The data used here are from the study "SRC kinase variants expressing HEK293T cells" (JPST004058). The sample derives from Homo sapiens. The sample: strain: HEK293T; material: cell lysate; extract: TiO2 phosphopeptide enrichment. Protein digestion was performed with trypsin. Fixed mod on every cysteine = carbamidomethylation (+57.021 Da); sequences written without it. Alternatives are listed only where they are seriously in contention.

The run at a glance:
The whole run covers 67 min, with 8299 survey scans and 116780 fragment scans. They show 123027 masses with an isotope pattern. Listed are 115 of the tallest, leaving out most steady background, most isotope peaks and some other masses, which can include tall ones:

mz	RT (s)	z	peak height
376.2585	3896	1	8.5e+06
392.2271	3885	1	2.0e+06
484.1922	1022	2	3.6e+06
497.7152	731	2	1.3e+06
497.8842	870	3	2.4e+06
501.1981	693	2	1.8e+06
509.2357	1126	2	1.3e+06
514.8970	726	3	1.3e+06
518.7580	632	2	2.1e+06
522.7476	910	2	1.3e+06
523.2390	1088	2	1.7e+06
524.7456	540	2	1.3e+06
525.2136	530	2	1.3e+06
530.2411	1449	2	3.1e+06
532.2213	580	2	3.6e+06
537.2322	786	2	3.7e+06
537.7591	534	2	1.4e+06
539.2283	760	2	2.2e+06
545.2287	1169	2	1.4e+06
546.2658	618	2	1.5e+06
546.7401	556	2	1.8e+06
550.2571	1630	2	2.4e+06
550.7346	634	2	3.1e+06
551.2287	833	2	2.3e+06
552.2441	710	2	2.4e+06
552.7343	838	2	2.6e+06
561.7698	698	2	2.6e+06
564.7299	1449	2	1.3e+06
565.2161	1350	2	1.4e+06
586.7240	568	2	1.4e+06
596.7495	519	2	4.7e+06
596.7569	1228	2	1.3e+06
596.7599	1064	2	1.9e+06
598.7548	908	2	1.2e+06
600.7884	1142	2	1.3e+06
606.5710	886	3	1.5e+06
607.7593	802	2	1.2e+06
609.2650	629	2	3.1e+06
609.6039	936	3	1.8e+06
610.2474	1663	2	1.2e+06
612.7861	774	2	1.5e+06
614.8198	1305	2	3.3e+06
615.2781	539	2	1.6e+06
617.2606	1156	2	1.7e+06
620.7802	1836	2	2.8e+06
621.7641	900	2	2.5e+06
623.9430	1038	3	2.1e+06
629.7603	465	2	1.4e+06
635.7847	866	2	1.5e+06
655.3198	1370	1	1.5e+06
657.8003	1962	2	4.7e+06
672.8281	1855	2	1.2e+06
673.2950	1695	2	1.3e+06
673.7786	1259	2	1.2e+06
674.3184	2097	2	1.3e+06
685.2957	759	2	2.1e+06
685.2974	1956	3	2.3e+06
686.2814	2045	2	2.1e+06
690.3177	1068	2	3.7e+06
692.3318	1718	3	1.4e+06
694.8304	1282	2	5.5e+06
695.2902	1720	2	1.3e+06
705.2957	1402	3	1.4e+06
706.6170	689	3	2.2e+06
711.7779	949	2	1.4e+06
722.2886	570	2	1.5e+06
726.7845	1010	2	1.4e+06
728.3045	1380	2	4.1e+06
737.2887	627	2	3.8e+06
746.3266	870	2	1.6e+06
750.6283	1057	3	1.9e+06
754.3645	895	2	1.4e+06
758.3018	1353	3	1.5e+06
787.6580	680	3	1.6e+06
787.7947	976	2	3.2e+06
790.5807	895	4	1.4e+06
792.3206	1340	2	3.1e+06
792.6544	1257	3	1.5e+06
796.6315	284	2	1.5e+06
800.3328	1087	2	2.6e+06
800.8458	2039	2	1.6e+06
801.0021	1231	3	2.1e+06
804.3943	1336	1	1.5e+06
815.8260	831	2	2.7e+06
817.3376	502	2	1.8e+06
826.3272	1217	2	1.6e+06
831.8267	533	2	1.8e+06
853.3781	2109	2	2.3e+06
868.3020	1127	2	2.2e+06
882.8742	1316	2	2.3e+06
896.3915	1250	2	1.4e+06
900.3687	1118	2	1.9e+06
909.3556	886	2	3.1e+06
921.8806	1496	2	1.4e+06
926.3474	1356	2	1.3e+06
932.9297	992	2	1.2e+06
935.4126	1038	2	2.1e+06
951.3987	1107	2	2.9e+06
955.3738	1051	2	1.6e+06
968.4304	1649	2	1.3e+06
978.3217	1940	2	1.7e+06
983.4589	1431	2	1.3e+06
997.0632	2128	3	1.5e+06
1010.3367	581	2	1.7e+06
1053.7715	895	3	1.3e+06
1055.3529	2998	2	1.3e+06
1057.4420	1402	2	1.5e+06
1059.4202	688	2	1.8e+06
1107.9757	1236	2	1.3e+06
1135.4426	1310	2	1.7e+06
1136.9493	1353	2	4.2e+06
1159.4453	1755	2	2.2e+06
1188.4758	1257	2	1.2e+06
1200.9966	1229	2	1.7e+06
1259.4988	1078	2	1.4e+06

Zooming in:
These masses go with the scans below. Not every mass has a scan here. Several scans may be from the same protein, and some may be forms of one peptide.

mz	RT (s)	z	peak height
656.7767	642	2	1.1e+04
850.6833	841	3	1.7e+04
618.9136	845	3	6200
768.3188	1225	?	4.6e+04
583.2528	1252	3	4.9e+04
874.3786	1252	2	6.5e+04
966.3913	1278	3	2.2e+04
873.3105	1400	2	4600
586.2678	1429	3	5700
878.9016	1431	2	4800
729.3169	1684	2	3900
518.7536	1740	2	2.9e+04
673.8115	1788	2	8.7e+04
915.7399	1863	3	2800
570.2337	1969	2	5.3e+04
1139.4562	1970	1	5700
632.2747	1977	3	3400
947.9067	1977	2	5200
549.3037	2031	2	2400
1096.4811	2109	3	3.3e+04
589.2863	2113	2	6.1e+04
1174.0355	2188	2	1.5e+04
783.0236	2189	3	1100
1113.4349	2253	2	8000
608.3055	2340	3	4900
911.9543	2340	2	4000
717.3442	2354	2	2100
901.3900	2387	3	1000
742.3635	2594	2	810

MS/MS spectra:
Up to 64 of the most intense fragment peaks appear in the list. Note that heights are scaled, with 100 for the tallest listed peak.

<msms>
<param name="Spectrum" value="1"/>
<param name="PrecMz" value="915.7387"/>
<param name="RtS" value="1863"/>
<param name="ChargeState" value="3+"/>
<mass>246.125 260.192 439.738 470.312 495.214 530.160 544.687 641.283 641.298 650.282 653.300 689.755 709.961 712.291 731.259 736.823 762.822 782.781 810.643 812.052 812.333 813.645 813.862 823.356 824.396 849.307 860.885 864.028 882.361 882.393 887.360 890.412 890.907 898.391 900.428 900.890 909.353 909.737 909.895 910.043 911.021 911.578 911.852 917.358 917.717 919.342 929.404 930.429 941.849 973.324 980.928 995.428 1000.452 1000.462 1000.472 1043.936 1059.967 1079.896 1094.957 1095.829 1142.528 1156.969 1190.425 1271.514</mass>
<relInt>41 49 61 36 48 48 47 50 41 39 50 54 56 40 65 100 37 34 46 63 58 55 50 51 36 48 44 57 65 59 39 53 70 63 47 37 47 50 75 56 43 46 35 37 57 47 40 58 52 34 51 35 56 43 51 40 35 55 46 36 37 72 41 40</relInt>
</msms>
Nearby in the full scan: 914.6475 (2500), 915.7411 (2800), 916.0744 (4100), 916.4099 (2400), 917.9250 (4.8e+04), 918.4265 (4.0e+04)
Marked peaks:
y9	929.404
y10	1000.462
y18 2+	995.428
b14 2+	736.823
b12-NH3 2+	641.283
precursor-H2O 3+	909.737
precursor-NH3 3+	910.043
ID: ASGKVDPTY[Phospho]GLESSCIAGTGPDEPEK [possible]

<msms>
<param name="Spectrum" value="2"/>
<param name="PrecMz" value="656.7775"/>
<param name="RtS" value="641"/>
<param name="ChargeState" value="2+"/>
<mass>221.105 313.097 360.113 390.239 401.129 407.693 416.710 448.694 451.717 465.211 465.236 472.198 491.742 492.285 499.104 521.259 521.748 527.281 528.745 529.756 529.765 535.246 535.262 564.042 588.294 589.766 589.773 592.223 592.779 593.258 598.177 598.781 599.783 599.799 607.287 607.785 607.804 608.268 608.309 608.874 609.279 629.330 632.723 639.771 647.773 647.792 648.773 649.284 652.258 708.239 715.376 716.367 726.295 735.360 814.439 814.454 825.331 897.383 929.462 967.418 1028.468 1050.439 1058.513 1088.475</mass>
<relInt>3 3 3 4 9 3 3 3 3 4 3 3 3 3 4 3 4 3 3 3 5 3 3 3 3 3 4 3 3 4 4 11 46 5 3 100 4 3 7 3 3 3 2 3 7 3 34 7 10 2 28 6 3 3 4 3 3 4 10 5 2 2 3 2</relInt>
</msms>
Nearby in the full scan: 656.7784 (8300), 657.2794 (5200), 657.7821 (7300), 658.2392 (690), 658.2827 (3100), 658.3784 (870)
Marked peaks:
y4	390.239
y7	715.376
y8	814.439
y9	929.462
y9 2+	465.236
y10	1058.513
y10 2+	529.756
b4	499.104
b5	598.177
b4-H3PO4	401.129
b8-H3PO4	825.331
b9-H3PO4 2+	448.694
b10-H3PO4	967.418
precursor-H3PO4 2+	607.785
precursor-H2O 2+	647.773
ID: S[Phospho]SEDVSTHAATK [likely]; alternatively SS[Phospho]EDVSTHAATK [unlikely]

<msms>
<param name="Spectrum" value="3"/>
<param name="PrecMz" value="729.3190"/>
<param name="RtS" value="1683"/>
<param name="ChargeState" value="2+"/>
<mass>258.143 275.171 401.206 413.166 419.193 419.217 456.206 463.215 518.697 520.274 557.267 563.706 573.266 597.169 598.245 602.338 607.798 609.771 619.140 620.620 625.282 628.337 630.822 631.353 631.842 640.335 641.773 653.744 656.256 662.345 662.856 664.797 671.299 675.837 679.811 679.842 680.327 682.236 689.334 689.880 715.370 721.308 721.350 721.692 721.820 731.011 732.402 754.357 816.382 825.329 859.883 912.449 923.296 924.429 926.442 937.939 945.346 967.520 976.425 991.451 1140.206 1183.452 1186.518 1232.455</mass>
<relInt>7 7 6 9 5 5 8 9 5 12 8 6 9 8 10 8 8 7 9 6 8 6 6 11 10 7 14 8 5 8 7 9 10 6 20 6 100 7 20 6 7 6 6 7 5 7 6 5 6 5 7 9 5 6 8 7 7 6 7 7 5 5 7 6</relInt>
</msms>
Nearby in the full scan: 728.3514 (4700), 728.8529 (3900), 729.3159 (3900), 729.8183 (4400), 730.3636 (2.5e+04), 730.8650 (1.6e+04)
Marked peaks:
y2	275.171
b6	923.296
b8	1183.452
b9 2+	656.256
y2-NH3	258.143
y7-H3PO4	976.425
b6-H3PO4	825.329
b6-H3PO4 2+	413.166
precursor-H3PO4 2+	680.327
ID: RVQS[Phospho]Y[Phospho]EFLQK [probable]

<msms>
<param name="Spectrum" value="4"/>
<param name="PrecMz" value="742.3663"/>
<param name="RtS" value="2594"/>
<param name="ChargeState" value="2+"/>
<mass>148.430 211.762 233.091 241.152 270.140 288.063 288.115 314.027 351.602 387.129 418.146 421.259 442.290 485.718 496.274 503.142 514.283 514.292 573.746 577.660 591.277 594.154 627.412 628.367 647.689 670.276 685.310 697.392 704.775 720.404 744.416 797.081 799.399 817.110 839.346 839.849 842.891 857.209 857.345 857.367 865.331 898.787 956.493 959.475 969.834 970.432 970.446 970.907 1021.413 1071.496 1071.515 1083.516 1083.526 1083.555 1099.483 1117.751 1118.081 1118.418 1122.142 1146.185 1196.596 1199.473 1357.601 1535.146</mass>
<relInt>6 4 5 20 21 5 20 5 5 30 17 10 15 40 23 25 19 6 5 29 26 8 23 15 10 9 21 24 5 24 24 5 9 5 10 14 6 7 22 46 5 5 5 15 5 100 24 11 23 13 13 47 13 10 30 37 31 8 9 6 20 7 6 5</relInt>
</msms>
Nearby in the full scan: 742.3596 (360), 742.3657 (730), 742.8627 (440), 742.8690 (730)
Marked peaks:
y2	418.146
y6	857.345
y7	970.446
y7 2+	485.718
y8	1083.526
y9	1196.596
b3	288.115
b5	514.283
y6-H2O	839.346
b5-H2O	496.274
ID: DTALLLDPNIY[Phospho]R [probable]

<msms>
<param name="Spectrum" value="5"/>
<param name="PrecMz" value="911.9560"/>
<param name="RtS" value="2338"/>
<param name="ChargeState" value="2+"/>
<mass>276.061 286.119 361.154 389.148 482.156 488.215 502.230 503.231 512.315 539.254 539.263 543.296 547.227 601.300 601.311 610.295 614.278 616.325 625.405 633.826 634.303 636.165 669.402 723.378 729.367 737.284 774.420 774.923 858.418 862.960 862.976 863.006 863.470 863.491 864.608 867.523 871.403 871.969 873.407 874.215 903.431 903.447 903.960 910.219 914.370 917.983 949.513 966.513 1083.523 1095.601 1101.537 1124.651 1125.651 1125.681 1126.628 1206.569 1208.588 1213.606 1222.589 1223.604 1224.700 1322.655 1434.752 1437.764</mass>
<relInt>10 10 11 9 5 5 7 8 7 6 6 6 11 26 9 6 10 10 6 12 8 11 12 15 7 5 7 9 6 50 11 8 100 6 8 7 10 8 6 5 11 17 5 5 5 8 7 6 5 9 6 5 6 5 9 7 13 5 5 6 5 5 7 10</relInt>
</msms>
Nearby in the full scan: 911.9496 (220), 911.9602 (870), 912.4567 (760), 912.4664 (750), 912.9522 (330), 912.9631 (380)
Marked peaks:
y4	539.263
y5	610.295
y6	723.378
y10	1222.589
y12	1434.752
y13 2+	774.420
b2	276.061
b3	389.148
b4	502.230
b5	601.300
b6	729.367
b10	1213.606
y5-H3PO4	512.315
y6-H3PO4	625.405
y8-H3PO4	867.523
a3	361.154
precursor-H3PO4 2+	862.960
precursor-NH3 2+	903.447
y13 2+ M+1	774.923
ID: CDILVQEELLAS[Phospho]PKK [confident]

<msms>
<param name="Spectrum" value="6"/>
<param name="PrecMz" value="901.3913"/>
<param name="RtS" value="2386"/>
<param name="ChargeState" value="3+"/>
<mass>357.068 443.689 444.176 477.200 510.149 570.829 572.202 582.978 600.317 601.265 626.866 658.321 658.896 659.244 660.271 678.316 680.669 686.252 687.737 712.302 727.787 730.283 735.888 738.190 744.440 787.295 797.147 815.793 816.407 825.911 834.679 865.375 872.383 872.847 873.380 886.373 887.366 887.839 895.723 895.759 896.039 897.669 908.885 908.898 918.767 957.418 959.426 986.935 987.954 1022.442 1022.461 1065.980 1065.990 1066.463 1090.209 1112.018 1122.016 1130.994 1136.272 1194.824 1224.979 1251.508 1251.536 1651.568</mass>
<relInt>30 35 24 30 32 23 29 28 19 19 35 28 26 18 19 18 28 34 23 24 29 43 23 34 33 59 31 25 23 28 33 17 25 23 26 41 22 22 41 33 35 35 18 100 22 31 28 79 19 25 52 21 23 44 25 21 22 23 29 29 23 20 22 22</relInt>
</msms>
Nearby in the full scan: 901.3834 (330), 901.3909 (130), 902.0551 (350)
Marked peaks:
y6	600.317
y15 2+	873.380
y16 2+	908.898
y18 2+	986.935
y19 2+	1022.461
y20 2+	1065.980
y22 2+	1251.508
y22 3+	834.679
y23 3+	872.383
b4	572.202
b5	659.244
b6	730.283
b7	787.295
b8	886.373
b9	957.418
precursor-NH3 3+	895.723
ID: SLY[Phospho]QSAGVAPESFEY[Phospho]IEAHGTGTK [probable]

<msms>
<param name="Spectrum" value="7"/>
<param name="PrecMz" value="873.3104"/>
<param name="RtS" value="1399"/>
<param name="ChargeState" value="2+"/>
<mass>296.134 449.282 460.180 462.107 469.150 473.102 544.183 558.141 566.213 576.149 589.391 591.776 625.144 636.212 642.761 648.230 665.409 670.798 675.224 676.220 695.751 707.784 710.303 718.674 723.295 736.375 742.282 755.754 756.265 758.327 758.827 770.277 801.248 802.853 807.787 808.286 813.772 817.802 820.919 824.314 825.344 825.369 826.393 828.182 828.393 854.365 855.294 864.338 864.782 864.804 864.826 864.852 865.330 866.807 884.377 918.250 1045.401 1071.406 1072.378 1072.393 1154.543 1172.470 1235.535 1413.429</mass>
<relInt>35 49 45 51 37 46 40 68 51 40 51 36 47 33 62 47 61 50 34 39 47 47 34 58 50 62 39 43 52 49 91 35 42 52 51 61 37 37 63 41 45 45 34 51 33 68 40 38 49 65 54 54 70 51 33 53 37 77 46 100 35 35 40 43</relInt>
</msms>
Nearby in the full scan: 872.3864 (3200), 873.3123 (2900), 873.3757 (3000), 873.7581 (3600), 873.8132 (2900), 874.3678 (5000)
Marked peaks:
y7	1071.406
y9 2+	642.761
y11 2+	807.787
b3	462.107
b4	576.149
b5	675.224
b6	918.250
b4-H2O	558.141
precursor-H3PO4 2+	824.314
precursor-NH3 2+	864.804
y11 2+ M+1	808.286
ID: MY[Phospho]SNVY[Phospho]Y[Phospho]HITSK [unlikely]

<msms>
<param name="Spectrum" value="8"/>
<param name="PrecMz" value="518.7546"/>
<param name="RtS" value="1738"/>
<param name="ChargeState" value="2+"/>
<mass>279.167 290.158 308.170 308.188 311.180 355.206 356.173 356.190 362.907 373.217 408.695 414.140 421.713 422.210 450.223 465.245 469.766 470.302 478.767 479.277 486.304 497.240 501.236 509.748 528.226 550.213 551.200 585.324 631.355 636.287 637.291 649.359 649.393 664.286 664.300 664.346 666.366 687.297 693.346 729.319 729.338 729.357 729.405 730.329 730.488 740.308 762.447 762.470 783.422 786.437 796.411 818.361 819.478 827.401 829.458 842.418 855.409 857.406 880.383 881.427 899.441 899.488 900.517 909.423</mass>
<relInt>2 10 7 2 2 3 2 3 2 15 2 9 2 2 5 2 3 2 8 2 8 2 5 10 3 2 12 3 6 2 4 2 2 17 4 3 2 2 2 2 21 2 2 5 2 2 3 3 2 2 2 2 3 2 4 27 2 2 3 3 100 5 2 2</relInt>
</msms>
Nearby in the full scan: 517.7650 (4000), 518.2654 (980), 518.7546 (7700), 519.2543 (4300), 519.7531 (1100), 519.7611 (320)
Marked peaks:
y3	373.217
y4	486.304
y5	729.338
y6	842.418
y6 2+	421.713
y7	899.441
y7 2+	450.223
b3	308.170
b4	551.200
b5	664.286
y3-H2O	355.206
y3-NH3	356.190
y7-H2O	881.427
b3-H2O	290.158
a5	636.287
precursor-H3PO4 2+	469.766
precursor-H2O 2+	509.748
internal GLY[Phospho]	414.140
ID: HGLY[Phospho]LPTR [confident]

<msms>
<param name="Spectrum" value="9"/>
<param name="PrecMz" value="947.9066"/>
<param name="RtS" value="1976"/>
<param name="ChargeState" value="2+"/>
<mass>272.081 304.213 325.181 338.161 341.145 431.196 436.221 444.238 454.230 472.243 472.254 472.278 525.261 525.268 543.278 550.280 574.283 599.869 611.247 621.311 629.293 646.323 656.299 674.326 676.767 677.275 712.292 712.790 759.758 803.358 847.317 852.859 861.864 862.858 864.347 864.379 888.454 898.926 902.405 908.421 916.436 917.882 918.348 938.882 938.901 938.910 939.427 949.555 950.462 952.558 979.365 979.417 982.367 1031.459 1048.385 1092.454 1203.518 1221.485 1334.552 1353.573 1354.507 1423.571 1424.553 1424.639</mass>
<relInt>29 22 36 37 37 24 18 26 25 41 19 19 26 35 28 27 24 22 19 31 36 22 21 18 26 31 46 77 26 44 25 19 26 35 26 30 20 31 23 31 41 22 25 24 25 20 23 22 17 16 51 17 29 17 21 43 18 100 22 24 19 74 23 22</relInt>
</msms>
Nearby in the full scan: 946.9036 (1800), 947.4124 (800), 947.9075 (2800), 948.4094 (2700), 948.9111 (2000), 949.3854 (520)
Marked peaks:
y4	550.280
y5	621.311
y6	864.347
y7	979.365
y8	1092.454
y9	1221.485
y9 2+	611.247
y10 2+	676.767
y11	1423.571
y11 2+	712.292
y14 2+	861.864
b5	472.243
b6	543.278
b7	674.326
b8	803.358
b9	916.436
b10	1031.459
y6-NH3	847.317
y10-H2O	1334.552
y14-H2O 2+	852.859
b4-H2O	341.145
b5-H2O	454.230
b6-H2O	525.268
b7-H2O	656.299
a7	646.323
precursor-H3PO4 2+	898.926
precursor-H2O 2+	938.901
y11 2+ M+1	712.790
ID: ATEGIAMEIDY[Phospho]ASCKR [confident]

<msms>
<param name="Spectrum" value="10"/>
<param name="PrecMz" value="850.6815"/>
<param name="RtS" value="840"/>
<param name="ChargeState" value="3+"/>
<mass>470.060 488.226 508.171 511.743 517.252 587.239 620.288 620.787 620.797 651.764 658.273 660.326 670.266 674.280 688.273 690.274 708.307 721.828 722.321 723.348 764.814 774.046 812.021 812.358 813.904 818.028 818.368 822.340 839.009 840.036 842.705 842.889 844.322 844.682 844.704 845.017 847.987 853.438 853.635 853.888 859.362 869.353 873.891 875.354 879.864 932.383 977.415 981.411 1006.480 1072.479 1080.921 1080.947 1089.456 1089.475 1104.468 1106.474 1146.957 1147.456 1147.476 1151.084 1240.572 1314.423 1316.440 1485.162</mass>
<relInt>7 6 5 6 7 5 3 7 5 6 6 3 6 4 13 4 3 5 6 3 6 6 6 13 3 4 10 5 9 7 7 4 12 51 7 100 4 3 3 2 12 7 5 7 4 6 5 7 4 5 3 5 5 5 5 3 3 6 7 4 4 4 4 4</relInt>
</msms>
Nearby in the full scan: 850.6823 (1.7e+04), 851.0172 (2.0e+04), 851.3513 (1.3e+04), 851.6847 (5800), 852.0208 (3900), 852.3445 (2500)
Marked peaks:
y5	620.288
y8	1006.480
y10 2+	651.764
y16 2+	981.411
y18 2+	1089.456
y19 2+	1146.957
b6	688.273
b18 2+	1080.921
y14-NH3 2+	879.864
y18-NH3 2+	1080.947
b6-H2O	670.266
precursor-H3PO4 3+	818.028
precursor-H2O 3+	844.682
precursor-NH3 3+	845.017
precursor-H3PO4 3+ M+1	818.368
y19 2+ M+1	1147.456
ID: EQDSEVSEDTKS[Phospho]EEKETEENK [likely]; alternatively EQDSEVSEDT[Phospho]KSEEKETEENK [unlikely]; alternatively EQDSEVS[Phospho]EDTKSEEKETEENK [unlikely]

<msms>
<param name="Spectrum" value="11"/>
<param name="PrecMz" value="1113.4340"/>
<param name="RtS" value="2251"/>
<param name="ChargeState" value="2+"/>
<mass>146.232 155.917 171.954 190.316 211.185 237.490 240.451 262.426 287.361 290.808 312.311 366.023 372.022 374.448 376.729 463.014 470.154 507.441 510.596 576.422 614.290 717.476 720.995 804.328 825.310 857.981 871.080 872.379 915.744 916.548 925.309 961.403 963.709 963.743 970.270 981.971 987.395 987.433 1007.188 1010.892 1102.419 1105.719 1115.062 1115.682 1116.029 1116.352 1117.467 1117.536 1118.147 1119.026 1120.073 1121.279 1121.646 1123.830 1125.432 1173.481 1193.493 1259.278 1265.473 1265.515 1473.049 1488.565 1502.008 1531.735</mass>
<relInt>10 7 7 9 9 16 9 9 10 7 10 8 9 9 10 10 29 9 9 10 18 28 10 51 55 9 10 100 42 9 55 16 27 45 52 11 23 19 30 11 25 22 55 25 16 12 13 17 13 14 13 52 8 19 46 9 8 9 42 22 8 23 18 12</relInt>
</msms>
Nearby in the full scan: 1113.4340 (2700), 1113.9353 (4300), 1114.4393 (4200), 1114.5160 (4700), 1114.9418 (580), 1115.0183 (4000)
Marked peaks:
y4	614.290
y6	872.379
y7	987.395
y8	1102.419
y9	1265.515
ID: [Gln->pyro-Glu]-QIYY[Phospho]SDKYDDEEFEYR [possible]; alternatively [Gln->pyro-Glu]-QIY[Phospho]YSDKYDDEEFEYR [unlikely]; alternatively [Gln->pyro-Glu]-QIYYS[Phospho]DKYDDEEFEYR [unlikely]

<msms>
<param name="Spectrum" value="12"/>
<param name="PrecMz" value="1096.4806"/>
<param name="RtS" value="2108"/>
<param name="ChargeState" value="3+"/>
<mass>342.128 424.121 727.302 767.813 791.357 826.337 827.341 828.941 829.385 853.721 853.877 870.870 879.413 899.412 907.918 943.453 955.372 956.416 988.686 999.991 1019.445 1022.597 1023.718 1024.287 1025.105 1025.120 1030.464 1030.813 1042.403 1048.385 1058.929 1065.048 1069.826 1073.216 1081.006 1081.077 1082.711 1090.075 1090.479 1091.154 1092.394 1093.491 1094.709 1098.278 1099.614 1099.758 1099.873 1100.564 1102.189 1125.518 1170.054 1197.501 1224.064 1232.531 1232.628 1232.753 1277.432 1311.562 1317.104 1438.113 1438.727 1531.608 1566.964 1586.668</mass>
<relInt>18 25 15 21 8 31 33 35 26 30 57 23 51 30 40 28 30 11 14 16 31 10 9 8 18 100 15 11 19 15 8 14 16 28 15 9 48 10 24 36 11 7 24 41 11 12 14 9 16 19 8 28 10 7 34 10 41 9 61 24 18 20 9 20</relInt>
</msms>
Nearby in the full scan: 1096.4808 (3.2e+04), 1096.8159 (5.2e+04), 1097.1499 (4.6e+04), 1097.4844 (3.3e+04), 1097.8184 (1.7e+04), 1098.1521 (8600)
Marked peaks:
y7	791.357
y16 2+	879.413
y17 2+	907.918
y18 2+	943.453
y19 2+	999.991
y26 2+	1438.113
b7	826.337
b8	955.372
b9	1042.403
y17-NH3 2+	899.412
precursor-H2O 3+	1090.479
internal PDE	342.128
ID: VDPTY[Phospho]GLESSCIAGTGPDEPEKLEGAEEEK [probable]

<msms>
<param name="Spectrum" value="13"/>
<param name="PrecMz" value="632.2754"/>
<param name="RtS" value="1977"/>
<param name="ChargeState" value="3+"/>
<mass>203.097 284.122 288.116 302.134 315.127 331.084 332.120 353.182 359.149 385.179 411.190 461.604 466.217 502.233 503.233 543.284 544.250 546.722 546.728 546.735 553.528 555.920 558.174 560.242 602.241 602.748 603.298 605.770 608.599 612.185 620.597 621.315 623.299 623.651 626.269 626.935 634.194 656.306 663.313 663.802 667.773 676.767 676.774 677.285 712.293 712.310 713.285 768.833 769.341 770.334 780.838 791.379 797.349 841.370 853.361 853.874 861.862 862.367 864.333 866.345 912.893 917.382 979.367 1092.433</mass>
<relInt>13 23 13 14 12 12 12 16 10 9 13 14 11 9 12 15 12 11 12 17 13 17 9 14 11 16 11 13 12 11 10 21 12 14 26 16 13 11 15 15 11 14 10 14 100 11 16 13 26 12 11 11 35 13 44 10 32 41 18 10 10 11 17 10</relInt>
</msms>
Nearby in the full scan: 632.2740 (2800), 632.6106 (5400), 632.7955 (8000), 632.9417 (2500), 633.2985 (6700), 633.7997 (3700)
Same neutral mass as scan 9, in a different charge state and at about the same time. Recurring here: scan 9's b6, y5, y6, y7, y8, y10 2+, y11 2+ and y14 2+.
Marked peaks:
y5	621.315
y6	864.333
y7	979.367
y8	1092.433
y8 2+	546.728
y10 2+	676.774
y11 2+	712.293
y12 2+	768.833
y13 2+	797.349
y14 2+	861.862
b3	302.134
b4	359.149
b6	543.284
y5-H2O	603.298
y9-H2O 2+	602.241
y9-NH3 2+	602.748
y10-H2O 2+	667.773
y14-NH3 2+	853.361
b3-H2O	284.122
b7-H2O	656.306
precursor-H2O 3+	626.269
internal TEG	288.116
y14 2+ M+1	862.367
ID: ATEGIAMEIDY[Phospho]ASCKR [confident]

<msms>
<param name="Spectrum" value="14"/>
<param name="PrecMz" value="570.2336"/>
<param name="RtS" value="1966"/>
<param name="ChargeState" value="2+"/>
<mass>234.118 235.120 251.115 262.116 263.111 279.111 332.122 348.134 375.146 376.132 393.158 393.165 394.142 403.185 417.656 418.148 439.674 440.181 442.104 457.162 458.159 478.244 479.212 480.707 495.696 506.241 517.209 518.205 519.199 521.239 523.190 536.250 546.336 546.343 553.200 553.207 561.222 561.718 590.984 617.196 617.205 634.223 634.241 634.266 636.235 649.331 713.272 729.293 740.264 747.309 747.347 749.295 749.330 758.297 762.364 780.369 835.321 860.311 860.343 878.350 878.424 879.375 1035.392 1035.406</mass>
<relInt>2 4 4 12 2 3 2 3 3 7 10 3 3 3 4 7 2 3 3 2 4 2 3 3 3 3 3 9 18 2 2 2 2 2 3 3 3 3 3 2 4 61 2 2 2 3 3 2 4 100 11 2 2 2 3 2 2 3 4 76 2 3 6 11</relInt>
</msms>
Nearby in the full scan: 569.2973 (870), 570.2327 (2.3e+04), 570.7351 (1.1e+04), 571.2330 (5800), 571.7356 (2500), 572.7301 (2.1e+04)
Marked peaks:
y2	418.148
y3	519.199
y4	634.223
y5	747.309
y6	878.350
y6 2+	439.674
b2	262.116
b3	393.158
b4	506.241
y4-NH3	617.196
y5-H2O	729.293
y6-H2O	860.343
b3-H2O	375.146
b3-NH3	376.132
a4	478.244
precursor-H3PO4 2+	521.239
precursor-H2O 2+	561.222
precursor-NH3 2+	561.718
ID: NFMIDTY[Phospho]R [confident]

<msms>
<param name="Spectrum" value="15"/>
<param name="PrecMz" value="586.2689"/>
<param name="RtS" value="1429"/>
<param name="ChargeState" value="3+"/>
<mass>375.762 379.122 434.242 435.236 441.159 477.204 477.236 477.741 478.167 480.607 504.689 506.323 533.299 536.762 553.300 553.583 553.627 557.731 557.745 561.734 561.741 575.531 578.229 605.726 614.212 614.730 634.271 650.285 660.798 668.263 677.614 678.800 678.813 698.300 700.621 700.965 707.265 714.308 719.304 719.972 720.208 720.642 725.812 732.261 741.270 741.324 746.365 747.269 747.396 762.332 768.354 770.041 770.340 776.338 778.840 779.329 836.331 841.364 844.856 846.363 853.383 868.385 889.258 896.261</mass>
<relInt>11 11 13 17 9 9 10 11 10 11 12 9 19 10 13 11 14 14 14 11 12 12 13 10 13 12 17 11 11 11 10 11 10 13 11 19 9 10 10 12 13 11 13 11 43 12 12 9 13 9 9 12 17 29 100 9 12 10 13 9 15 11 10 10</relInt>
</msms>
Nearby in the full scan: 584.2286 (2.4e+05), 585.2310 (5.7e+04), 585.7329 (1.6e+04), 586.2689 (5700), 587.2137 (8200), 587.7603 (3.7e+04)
Marked peaks:
y4	434.242
y5	533.299
y6	776.338
y11 2+	650.285
y12 2+	678.800
y14 2+	778.840
b9	868.385
b14 2+	741.324
y14-NH3 2+	770.340
ID: TVAEGHGDTLY[Phospho]VGTTR [confident]

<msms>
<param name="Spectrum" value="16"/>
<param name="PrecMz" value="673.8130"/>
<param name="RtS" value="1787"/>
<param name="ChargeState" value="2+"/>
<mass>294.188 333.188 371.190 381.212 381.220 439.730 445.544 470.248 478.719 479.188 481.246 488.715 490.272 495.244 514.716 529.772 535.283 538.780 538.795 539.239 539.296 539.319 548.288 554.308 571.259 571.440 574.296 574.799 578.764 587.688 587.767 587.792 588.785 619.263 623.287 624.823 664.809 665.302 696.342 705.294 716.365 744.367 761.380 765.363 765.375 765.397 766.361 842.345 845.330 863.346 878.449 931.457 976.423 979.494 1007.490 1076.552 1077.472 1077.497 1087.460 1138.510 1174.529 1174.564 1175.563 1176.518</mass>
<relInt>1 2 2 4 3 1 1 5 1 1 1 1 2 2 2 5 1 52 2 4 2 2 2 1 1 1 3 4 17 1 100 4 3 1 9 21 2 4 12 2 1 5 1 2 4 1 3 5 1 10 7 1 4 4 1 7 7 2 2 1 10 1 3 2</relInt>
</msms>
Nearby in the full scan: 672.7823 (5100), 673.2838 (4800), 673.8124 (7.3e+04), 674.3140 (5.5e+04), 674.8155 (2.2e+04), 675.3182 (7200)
Marked peaks:
y2	333.188
y3	470.248
y5	696.342
y6	863.346
y7	976.423
y7 2+	488.715
y8	1077.472
y8 2+	539.239
y9	1174.529
y9 2+	587.767
y10 2+	623.287
b4	371.190
y6-H3PO4	765.363
y6-H2O	845.330
y7-H3PO4	878.449
y7-H3PO4 2+	439.730
y8-H3PO4	979.494
y9-H3PO4	1076.552
y9-H3PO4 2+	538.780
y9-H2O 2+	578.764
y10-H3PO4 2+	574.296
precursor-H3PO4 2+	624.823
internal PTLS[Phospho]	479.188
ID: TAPTLS[Phospho]PEHWK [confident]

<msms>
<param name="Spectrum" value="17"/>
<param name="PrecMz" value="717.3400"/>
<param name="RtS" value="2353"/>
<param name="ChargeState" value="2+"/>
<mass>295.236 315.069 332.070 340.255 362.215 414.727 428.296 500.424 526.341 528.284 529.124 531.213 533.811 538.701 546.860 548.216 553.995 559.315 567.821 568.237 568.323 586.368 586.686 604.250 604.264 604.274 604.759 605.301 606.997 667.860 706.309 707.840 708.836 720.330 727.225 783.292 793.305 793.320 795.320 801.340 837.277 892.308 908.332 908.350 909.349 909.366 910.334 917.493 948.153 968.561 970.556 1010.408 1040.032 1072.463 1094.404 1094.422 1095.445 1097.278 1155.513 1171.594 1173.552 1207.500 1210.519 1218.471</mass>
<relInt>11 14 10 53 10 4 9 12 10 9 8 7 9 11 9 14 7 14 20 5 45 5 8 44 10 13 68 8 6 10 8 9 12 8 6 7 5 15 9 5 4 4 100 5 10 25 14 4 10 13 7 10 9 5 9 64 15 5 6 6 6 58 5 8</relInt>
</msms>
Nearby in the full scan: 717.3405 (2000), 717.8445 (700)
Marked peaks:
y6	793.320
y7	908.332
y8	1094.422
y9	1207.500
y9 2+	604.250
b3	340.255
b4	526.341
b8	1072.463
y8-H2O 2+	538.701
b9-H2O	1155.513
precursor-NH3 2+	708.836
ID: LIIWDSY[Phospho]TTNK [probable]

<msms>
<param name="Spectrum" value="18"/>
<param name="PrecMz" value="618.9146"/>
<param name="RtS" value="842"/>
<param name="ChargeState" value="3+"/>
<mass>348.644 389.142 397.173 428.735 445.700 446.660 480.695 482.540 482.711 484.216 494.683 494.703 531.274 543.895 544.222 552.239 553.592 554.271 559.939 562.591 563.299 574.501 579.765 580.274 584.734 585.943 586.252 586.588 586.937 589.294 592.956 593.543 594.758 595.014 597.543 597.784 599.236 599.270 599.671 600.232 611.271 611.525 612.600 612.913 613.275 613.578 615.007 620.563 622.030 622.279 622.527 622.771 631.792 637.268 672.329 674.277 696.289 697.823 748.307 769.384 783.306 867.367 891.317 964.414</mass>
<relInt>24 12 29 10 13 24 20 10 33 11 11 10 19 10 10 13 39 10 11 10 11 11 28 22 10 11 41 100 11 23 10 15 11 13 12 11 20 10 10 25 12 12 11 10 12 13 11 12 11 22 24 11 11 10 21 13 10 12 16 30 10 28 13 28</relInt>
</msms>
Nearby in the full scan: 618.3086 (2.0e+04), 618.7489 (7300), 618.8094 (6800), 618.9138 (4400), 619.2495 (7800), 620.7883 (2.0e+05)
Marked peaks:
y5	589.294
y7	867.367
y8	964.414
y8 2+	482.711
y10 2+	579.765
b7	891.317
y6-H3PO4	672.329
y7-H3PO4	769.384
b5-H3PO4	599.236
b6-H3PO4	696.289
b6-H3PO4 2+	348.644
b7-H3PO4 2+	397.173
b8-H3PO4 2+	445.700
b10-H3PO4 2+	584.734
b13-H3PO4 2+	748.307
precursor-H3PO4 3+	586.252
precursor-H2O 3+	612.913
ID: KHS[Phospho]PS[Phospho]PPPPT[Phospho]PTESR [probable]

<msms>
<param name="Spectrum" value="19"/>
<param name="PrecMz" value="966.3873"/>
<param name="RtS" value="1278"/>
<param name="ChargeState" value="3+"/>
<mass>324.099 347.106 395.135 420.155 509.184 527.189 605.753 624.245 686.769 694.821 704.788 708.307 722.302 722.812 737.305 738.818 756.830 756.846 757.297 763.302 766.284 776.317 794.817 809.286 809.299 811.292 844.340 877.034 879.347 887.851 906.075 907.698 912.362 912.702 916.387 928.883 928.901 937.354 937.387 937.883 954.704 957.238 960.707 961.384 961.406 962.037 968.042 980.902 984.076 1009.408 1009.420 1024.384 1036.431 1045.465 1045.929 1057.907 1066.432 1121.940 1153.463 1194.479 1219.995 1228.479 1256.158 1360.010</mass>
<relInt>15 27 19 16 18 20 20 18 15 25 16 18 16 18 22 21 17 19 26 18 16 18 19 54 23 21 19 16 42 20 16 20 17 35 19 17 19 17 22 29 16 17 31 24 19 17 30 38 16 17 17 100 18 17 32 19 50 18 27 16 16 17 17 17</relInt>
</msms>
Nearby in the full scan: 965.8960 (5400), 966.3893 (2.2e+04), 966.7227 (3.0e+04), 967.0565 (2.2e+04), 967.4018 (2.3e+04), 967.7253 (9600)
Marked peaks:
y6	809.286
y8	937.354
y9	1024.384
y11 2+	605.753
y14 2+	763.302
y19 2+	1066.432
y21 2+	1194.479
b2	324.099
b3	395.135
b6	766.284
b11 2+	686.769
b14 2+	844.340
b15 2+	887.851
b16 2+	937.387
b17 2+	980.902
b18 2+	1009.408
b21 2+	1153.463
y13-H2O 2+	704.788
y19-NH3 2+	1057.907
y20-NH3 2+	1121.940
b15-NH3 2+	879.347
b16-NH3 2+	928.883
b19-NH3 2+	1036.431
precursor-NH3 3+	960.707
internal GCTT	420.155
b16 2+ M+1	937.883
ID: YCADQQPENHEVDTSVSGAGCTTY[Phospho]K [confident]

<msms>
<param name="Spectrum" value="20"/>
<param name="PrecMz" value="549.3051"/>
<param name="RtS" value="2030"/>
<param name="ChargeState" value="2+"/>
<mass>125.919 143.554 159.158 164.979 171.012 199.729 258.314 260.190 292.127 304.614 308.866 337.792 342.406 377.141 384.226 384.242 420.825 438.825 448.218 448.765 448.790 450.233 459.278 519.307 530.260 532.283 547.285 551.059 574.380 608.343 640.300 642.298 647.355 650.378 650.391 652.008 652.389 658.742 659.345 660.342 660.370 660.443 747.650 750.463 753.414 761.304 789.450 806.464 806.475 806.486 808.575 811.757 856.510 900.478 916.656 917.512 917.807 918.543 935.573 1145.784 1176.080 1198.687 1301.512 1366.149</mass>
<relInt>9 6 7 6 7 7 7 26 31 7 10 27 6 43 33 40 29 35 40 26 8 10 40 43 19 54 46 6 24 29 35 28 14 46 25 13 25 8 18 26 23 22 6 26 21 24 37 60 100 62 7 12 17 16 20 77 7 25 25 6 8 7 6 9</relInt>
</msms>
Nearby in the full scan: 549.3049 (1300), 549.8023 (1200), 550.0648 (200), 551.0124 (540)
Marked peaks:
y5	650.391
y7	806.475
b2	292.127
b4	448.218
y7-NH3	789.450
y8-NH3	917.512
internal GVNL	384.226
ID: YQGVNLYIK [likely]

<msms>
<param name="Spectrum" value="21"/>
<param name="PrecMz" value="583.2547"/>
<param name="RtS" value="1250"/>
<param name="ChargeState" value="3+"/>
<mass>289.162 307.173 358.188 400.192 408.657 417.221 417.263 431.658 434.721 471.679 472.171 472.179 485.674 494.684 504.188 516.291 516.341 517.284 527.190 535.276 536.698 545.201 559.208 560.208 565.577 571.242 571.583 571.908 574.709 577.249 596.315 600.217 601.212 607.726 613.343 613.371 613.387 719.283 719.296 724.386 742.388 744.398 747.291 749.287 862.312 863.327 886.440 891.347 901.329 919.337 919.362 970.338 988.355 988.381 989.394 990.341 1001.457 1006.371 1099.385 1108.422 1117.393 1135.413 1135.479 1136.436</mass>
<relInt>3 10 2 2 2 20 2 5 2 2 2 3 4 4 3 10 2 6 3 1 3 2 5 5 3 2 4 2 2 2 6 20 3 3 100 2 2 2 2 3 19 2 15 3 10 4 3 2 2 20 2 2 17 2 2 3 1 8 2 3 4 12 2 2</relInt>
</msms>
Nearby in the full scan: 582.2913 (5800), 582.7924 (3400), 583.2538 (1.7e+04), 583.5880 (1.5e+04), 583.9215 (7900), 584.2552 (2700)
Marked peaks:
y2	289.162
y3	417.221
y4	516.291
y5	613.343
y5 2+	307.173
y6	742.388
y8	886.440
y9	1001.457
b4	600.217
b5	747.291
b6	862.312
b6 2+	431.658
b7	919.337
b8	1006.371
b9	1135.413
y3-NH3	400.192
y5-NH3	596.315
y6-H2O	724.386
y8-H2O 2+	434.721
b7-H2O	901.329
b8-H2O	988.355
b8-H2O 2+	494.684
b9-H2O	1117.393
b9-H2O 2+	559.208
b10-H2O 2+	607.726
a5	719.296
a7	891.347
precursor-H2O 3+	577.249
ID: RAEY[Phospho]FDGSEPVQNR [confident]

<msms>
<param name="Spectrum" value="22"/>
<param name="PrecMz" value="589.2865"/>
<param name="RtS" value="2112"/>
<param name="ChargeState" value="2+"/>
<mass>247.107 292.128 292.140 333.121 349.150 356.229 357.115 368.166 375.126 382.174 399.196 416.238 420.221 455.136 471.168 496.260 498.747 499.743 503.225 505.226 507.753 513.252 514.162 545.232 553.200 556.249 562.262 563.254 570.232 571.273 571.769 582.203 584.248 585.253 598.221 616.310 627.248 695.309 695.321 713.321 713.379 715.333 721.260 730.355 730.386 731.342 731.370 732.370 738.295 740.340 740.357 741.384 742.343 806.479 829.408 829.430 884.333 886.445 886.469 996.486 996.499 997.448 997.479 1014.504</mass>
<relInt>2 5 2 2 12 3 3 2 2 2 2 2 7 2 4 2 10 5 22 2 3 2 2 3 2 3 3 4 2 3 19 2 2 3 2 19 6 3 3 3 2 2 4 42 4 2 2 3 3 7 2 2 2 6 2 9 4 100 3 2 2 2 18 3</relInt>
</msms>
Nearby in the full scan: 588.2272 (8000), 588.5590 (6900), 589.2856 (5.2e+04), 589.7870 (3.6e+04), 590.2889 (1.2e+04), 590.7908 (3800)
Marked peaks:
y3	503.225
y4	616.310
y5	730.355
y6	829.430
y7	886.445
y8	1014.504
y8 2+	507.753
b2	292.128
b3	349.150
b5	562.262
y5-NH3	713.321
y8-NH3	997.479
b5-NH3	545.232
internal QGVN	399.196
internal NLY[Phospho]	471.168
internal VNLY[Phospho]	570.232
internal NLY[Phospho]I	584.248
ID: YQGVNLY[Phospho]IK [confident]

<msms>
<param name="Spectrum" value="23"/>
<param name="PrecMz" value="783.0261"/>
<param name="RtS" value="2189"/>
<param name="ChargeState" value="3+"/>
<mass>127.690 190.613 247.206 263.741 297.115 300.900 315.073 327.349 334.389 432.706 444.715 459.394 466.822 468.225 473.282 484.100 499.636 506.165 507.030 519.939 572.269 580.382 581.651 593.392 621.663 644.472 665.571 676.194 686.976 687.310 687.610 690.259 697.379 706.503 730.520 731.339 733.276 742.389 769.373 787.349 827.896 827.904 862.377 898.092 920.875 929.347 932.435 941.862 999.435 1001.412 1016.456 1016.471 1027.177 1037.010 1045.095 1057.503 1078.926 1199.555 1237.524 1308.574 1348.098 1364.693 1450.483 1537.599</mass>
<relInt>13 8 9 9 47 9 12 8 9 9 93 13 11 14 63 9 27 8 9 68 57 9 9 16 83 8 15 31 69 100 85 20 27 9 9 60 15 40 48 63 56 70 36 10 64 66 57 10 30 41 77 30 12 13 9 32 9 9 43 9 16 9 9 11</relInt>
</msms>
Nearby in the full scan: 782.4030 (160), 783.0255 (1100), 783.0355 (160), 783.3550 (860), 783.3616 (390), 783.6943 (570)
Marked peaks:
y4	473.282
y6	787.349
y9 2+	572.269
y11 2+	687.310
y14 2+	827.896
b11-H2O	1057.503
ID: EAGGNYTPALTEQEVY[Phospho]AQVAR [probable]

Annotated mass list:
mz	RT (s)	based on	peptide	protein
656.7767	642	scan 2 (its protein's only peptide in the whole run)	S[Phospho]SEDVSTHAATK (site uncertain)	SH2B2 (rests on one peptide)
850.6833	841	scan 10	EQDSEVSEDTKS[Phospho]EEKETEENK (site uncertain)	SMARCC1
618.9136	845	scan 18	KHS[Phospho]PS[Phospho]PPPPT[Phospho]PTESR	SMARCC1
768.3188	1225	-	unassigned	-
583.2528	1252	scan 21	RAEY[Phospho]FDGSEPVQNR	XAB2
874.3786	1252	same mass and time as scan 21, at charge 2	RAEY[Phospho]FDGSEPVQNR	XAB2
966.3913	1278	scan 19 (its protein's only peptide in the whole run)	YCADQQPENHEVDTSVSGAGCTTY[Phospho]K	RIMOC1 (rests on one peptide)
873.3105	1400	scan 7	MY[Phospho]SNVY[Phospho]Y[Phospho]HITSK (only a guess)	CHAMP1, if the peptide is right
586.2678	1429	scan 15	TVAEGHGDTLY[Phospho]VGTTR	EML2 (or a close relative)
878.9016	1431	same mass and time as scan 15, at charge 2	TVAEGHGDTLY[Phospho]VGTTR	EML2 (or a close relative)
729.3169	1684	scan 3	RVQS[Phospho]Y[Phospho]EFLQK	POLR3E
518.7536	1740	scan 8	HGLY[Phospho]LPTR	FASN
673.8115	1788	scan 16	TAPTLS[Phospho]PEHWK	CHAMP1
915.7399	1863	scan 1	ASGKVDPTY[Phospho]GLESSCIAGTGPDEPEK (uncertain)	SMARCC1, if the peptide is right
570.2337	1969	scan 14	NFMIDTY[Phospho]R	SMARCC1 (or a close relative)
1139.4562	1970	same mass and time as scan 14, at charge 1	NFMIDTY[Phospho]R	SMARCC1 (or a close relative)
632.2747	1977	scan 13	ATEGIAMEIDY[Phospho]ASCKR	SIN3A
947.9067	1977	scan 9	ATEGIAMEIDY[Phospho]ASCKR	SIN3A
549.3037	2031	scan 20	YQGVNLYIK (uncertain)	PABPC4, if the peptide is right
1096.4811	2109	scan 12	VDPTY[Phospho]GLESSCIAGTGPDEPEKLEGAEEEK	SMARCC1
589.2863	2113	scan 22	YQGVNLY[Phospho]IK	PABPC4
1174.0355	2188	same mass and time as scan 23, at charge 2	EAGGNYTPALTEQEVY[Phospho]AQVAR	SIN3A
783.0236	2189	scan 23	EAGGNYTPALTEQEVY[Phospho]AQVAR	SIN3A
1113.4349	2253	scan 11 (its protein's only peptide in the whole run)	[Gln->pyro-Glu]-QIYY[Phospho]SDKYDDEEFEYR (site uncertain)	CKS1B (rests on one peptide)
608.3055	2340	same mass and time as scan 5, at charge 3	CDILVQEELLAS[Phospho]PKK	CHAMP1
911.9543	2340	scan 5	CDILVQEELLAS[Phospho]PKK	CHAMP1
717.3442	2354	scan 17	LIIWDSY[Phospho]TTNK	GNB1 (or a close relative)
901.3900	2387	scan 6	SLY[Phospho]QSAGVAPESFEY[Phospho]IEAHGTGTK	FASN
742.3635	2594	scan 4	DTALLLDPNIY[Phospho]R	AEBP2

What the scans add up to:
- Scans 5 and 16: 2 peptides of Chromosome alignment-maintaining phosphoprotein 1 (CHAMP1, Q96JM3). These scans cover residues 400-410 and 592-606 of its 812 residues. Scan 7 may belong here too.
- Scans 6 and 8: 2 peptides of Fatty acid synthase (FASN, P49327). These scans cover residues 275-298 and 1044-1051 of its 2511 residues.
- Scans 9, 13 and 23: 2 peptides of Paired amphipathic helix protein Sin3a (SIN3A, Q96ST3). These scans cover residues 344-364 and 538-553 of its 1273 residues.
- Scans 10, 12, 14 and 18: 4 peptides of SWI/SNF complex subunit SMARCC1 (SMARCC1, Q92922). These scans cover residues 326-340, 492-499, 751-780 and 819-839 of its 1105 residues. 1 of the peptides could also come from a close relative. Scan 1 may belong here too.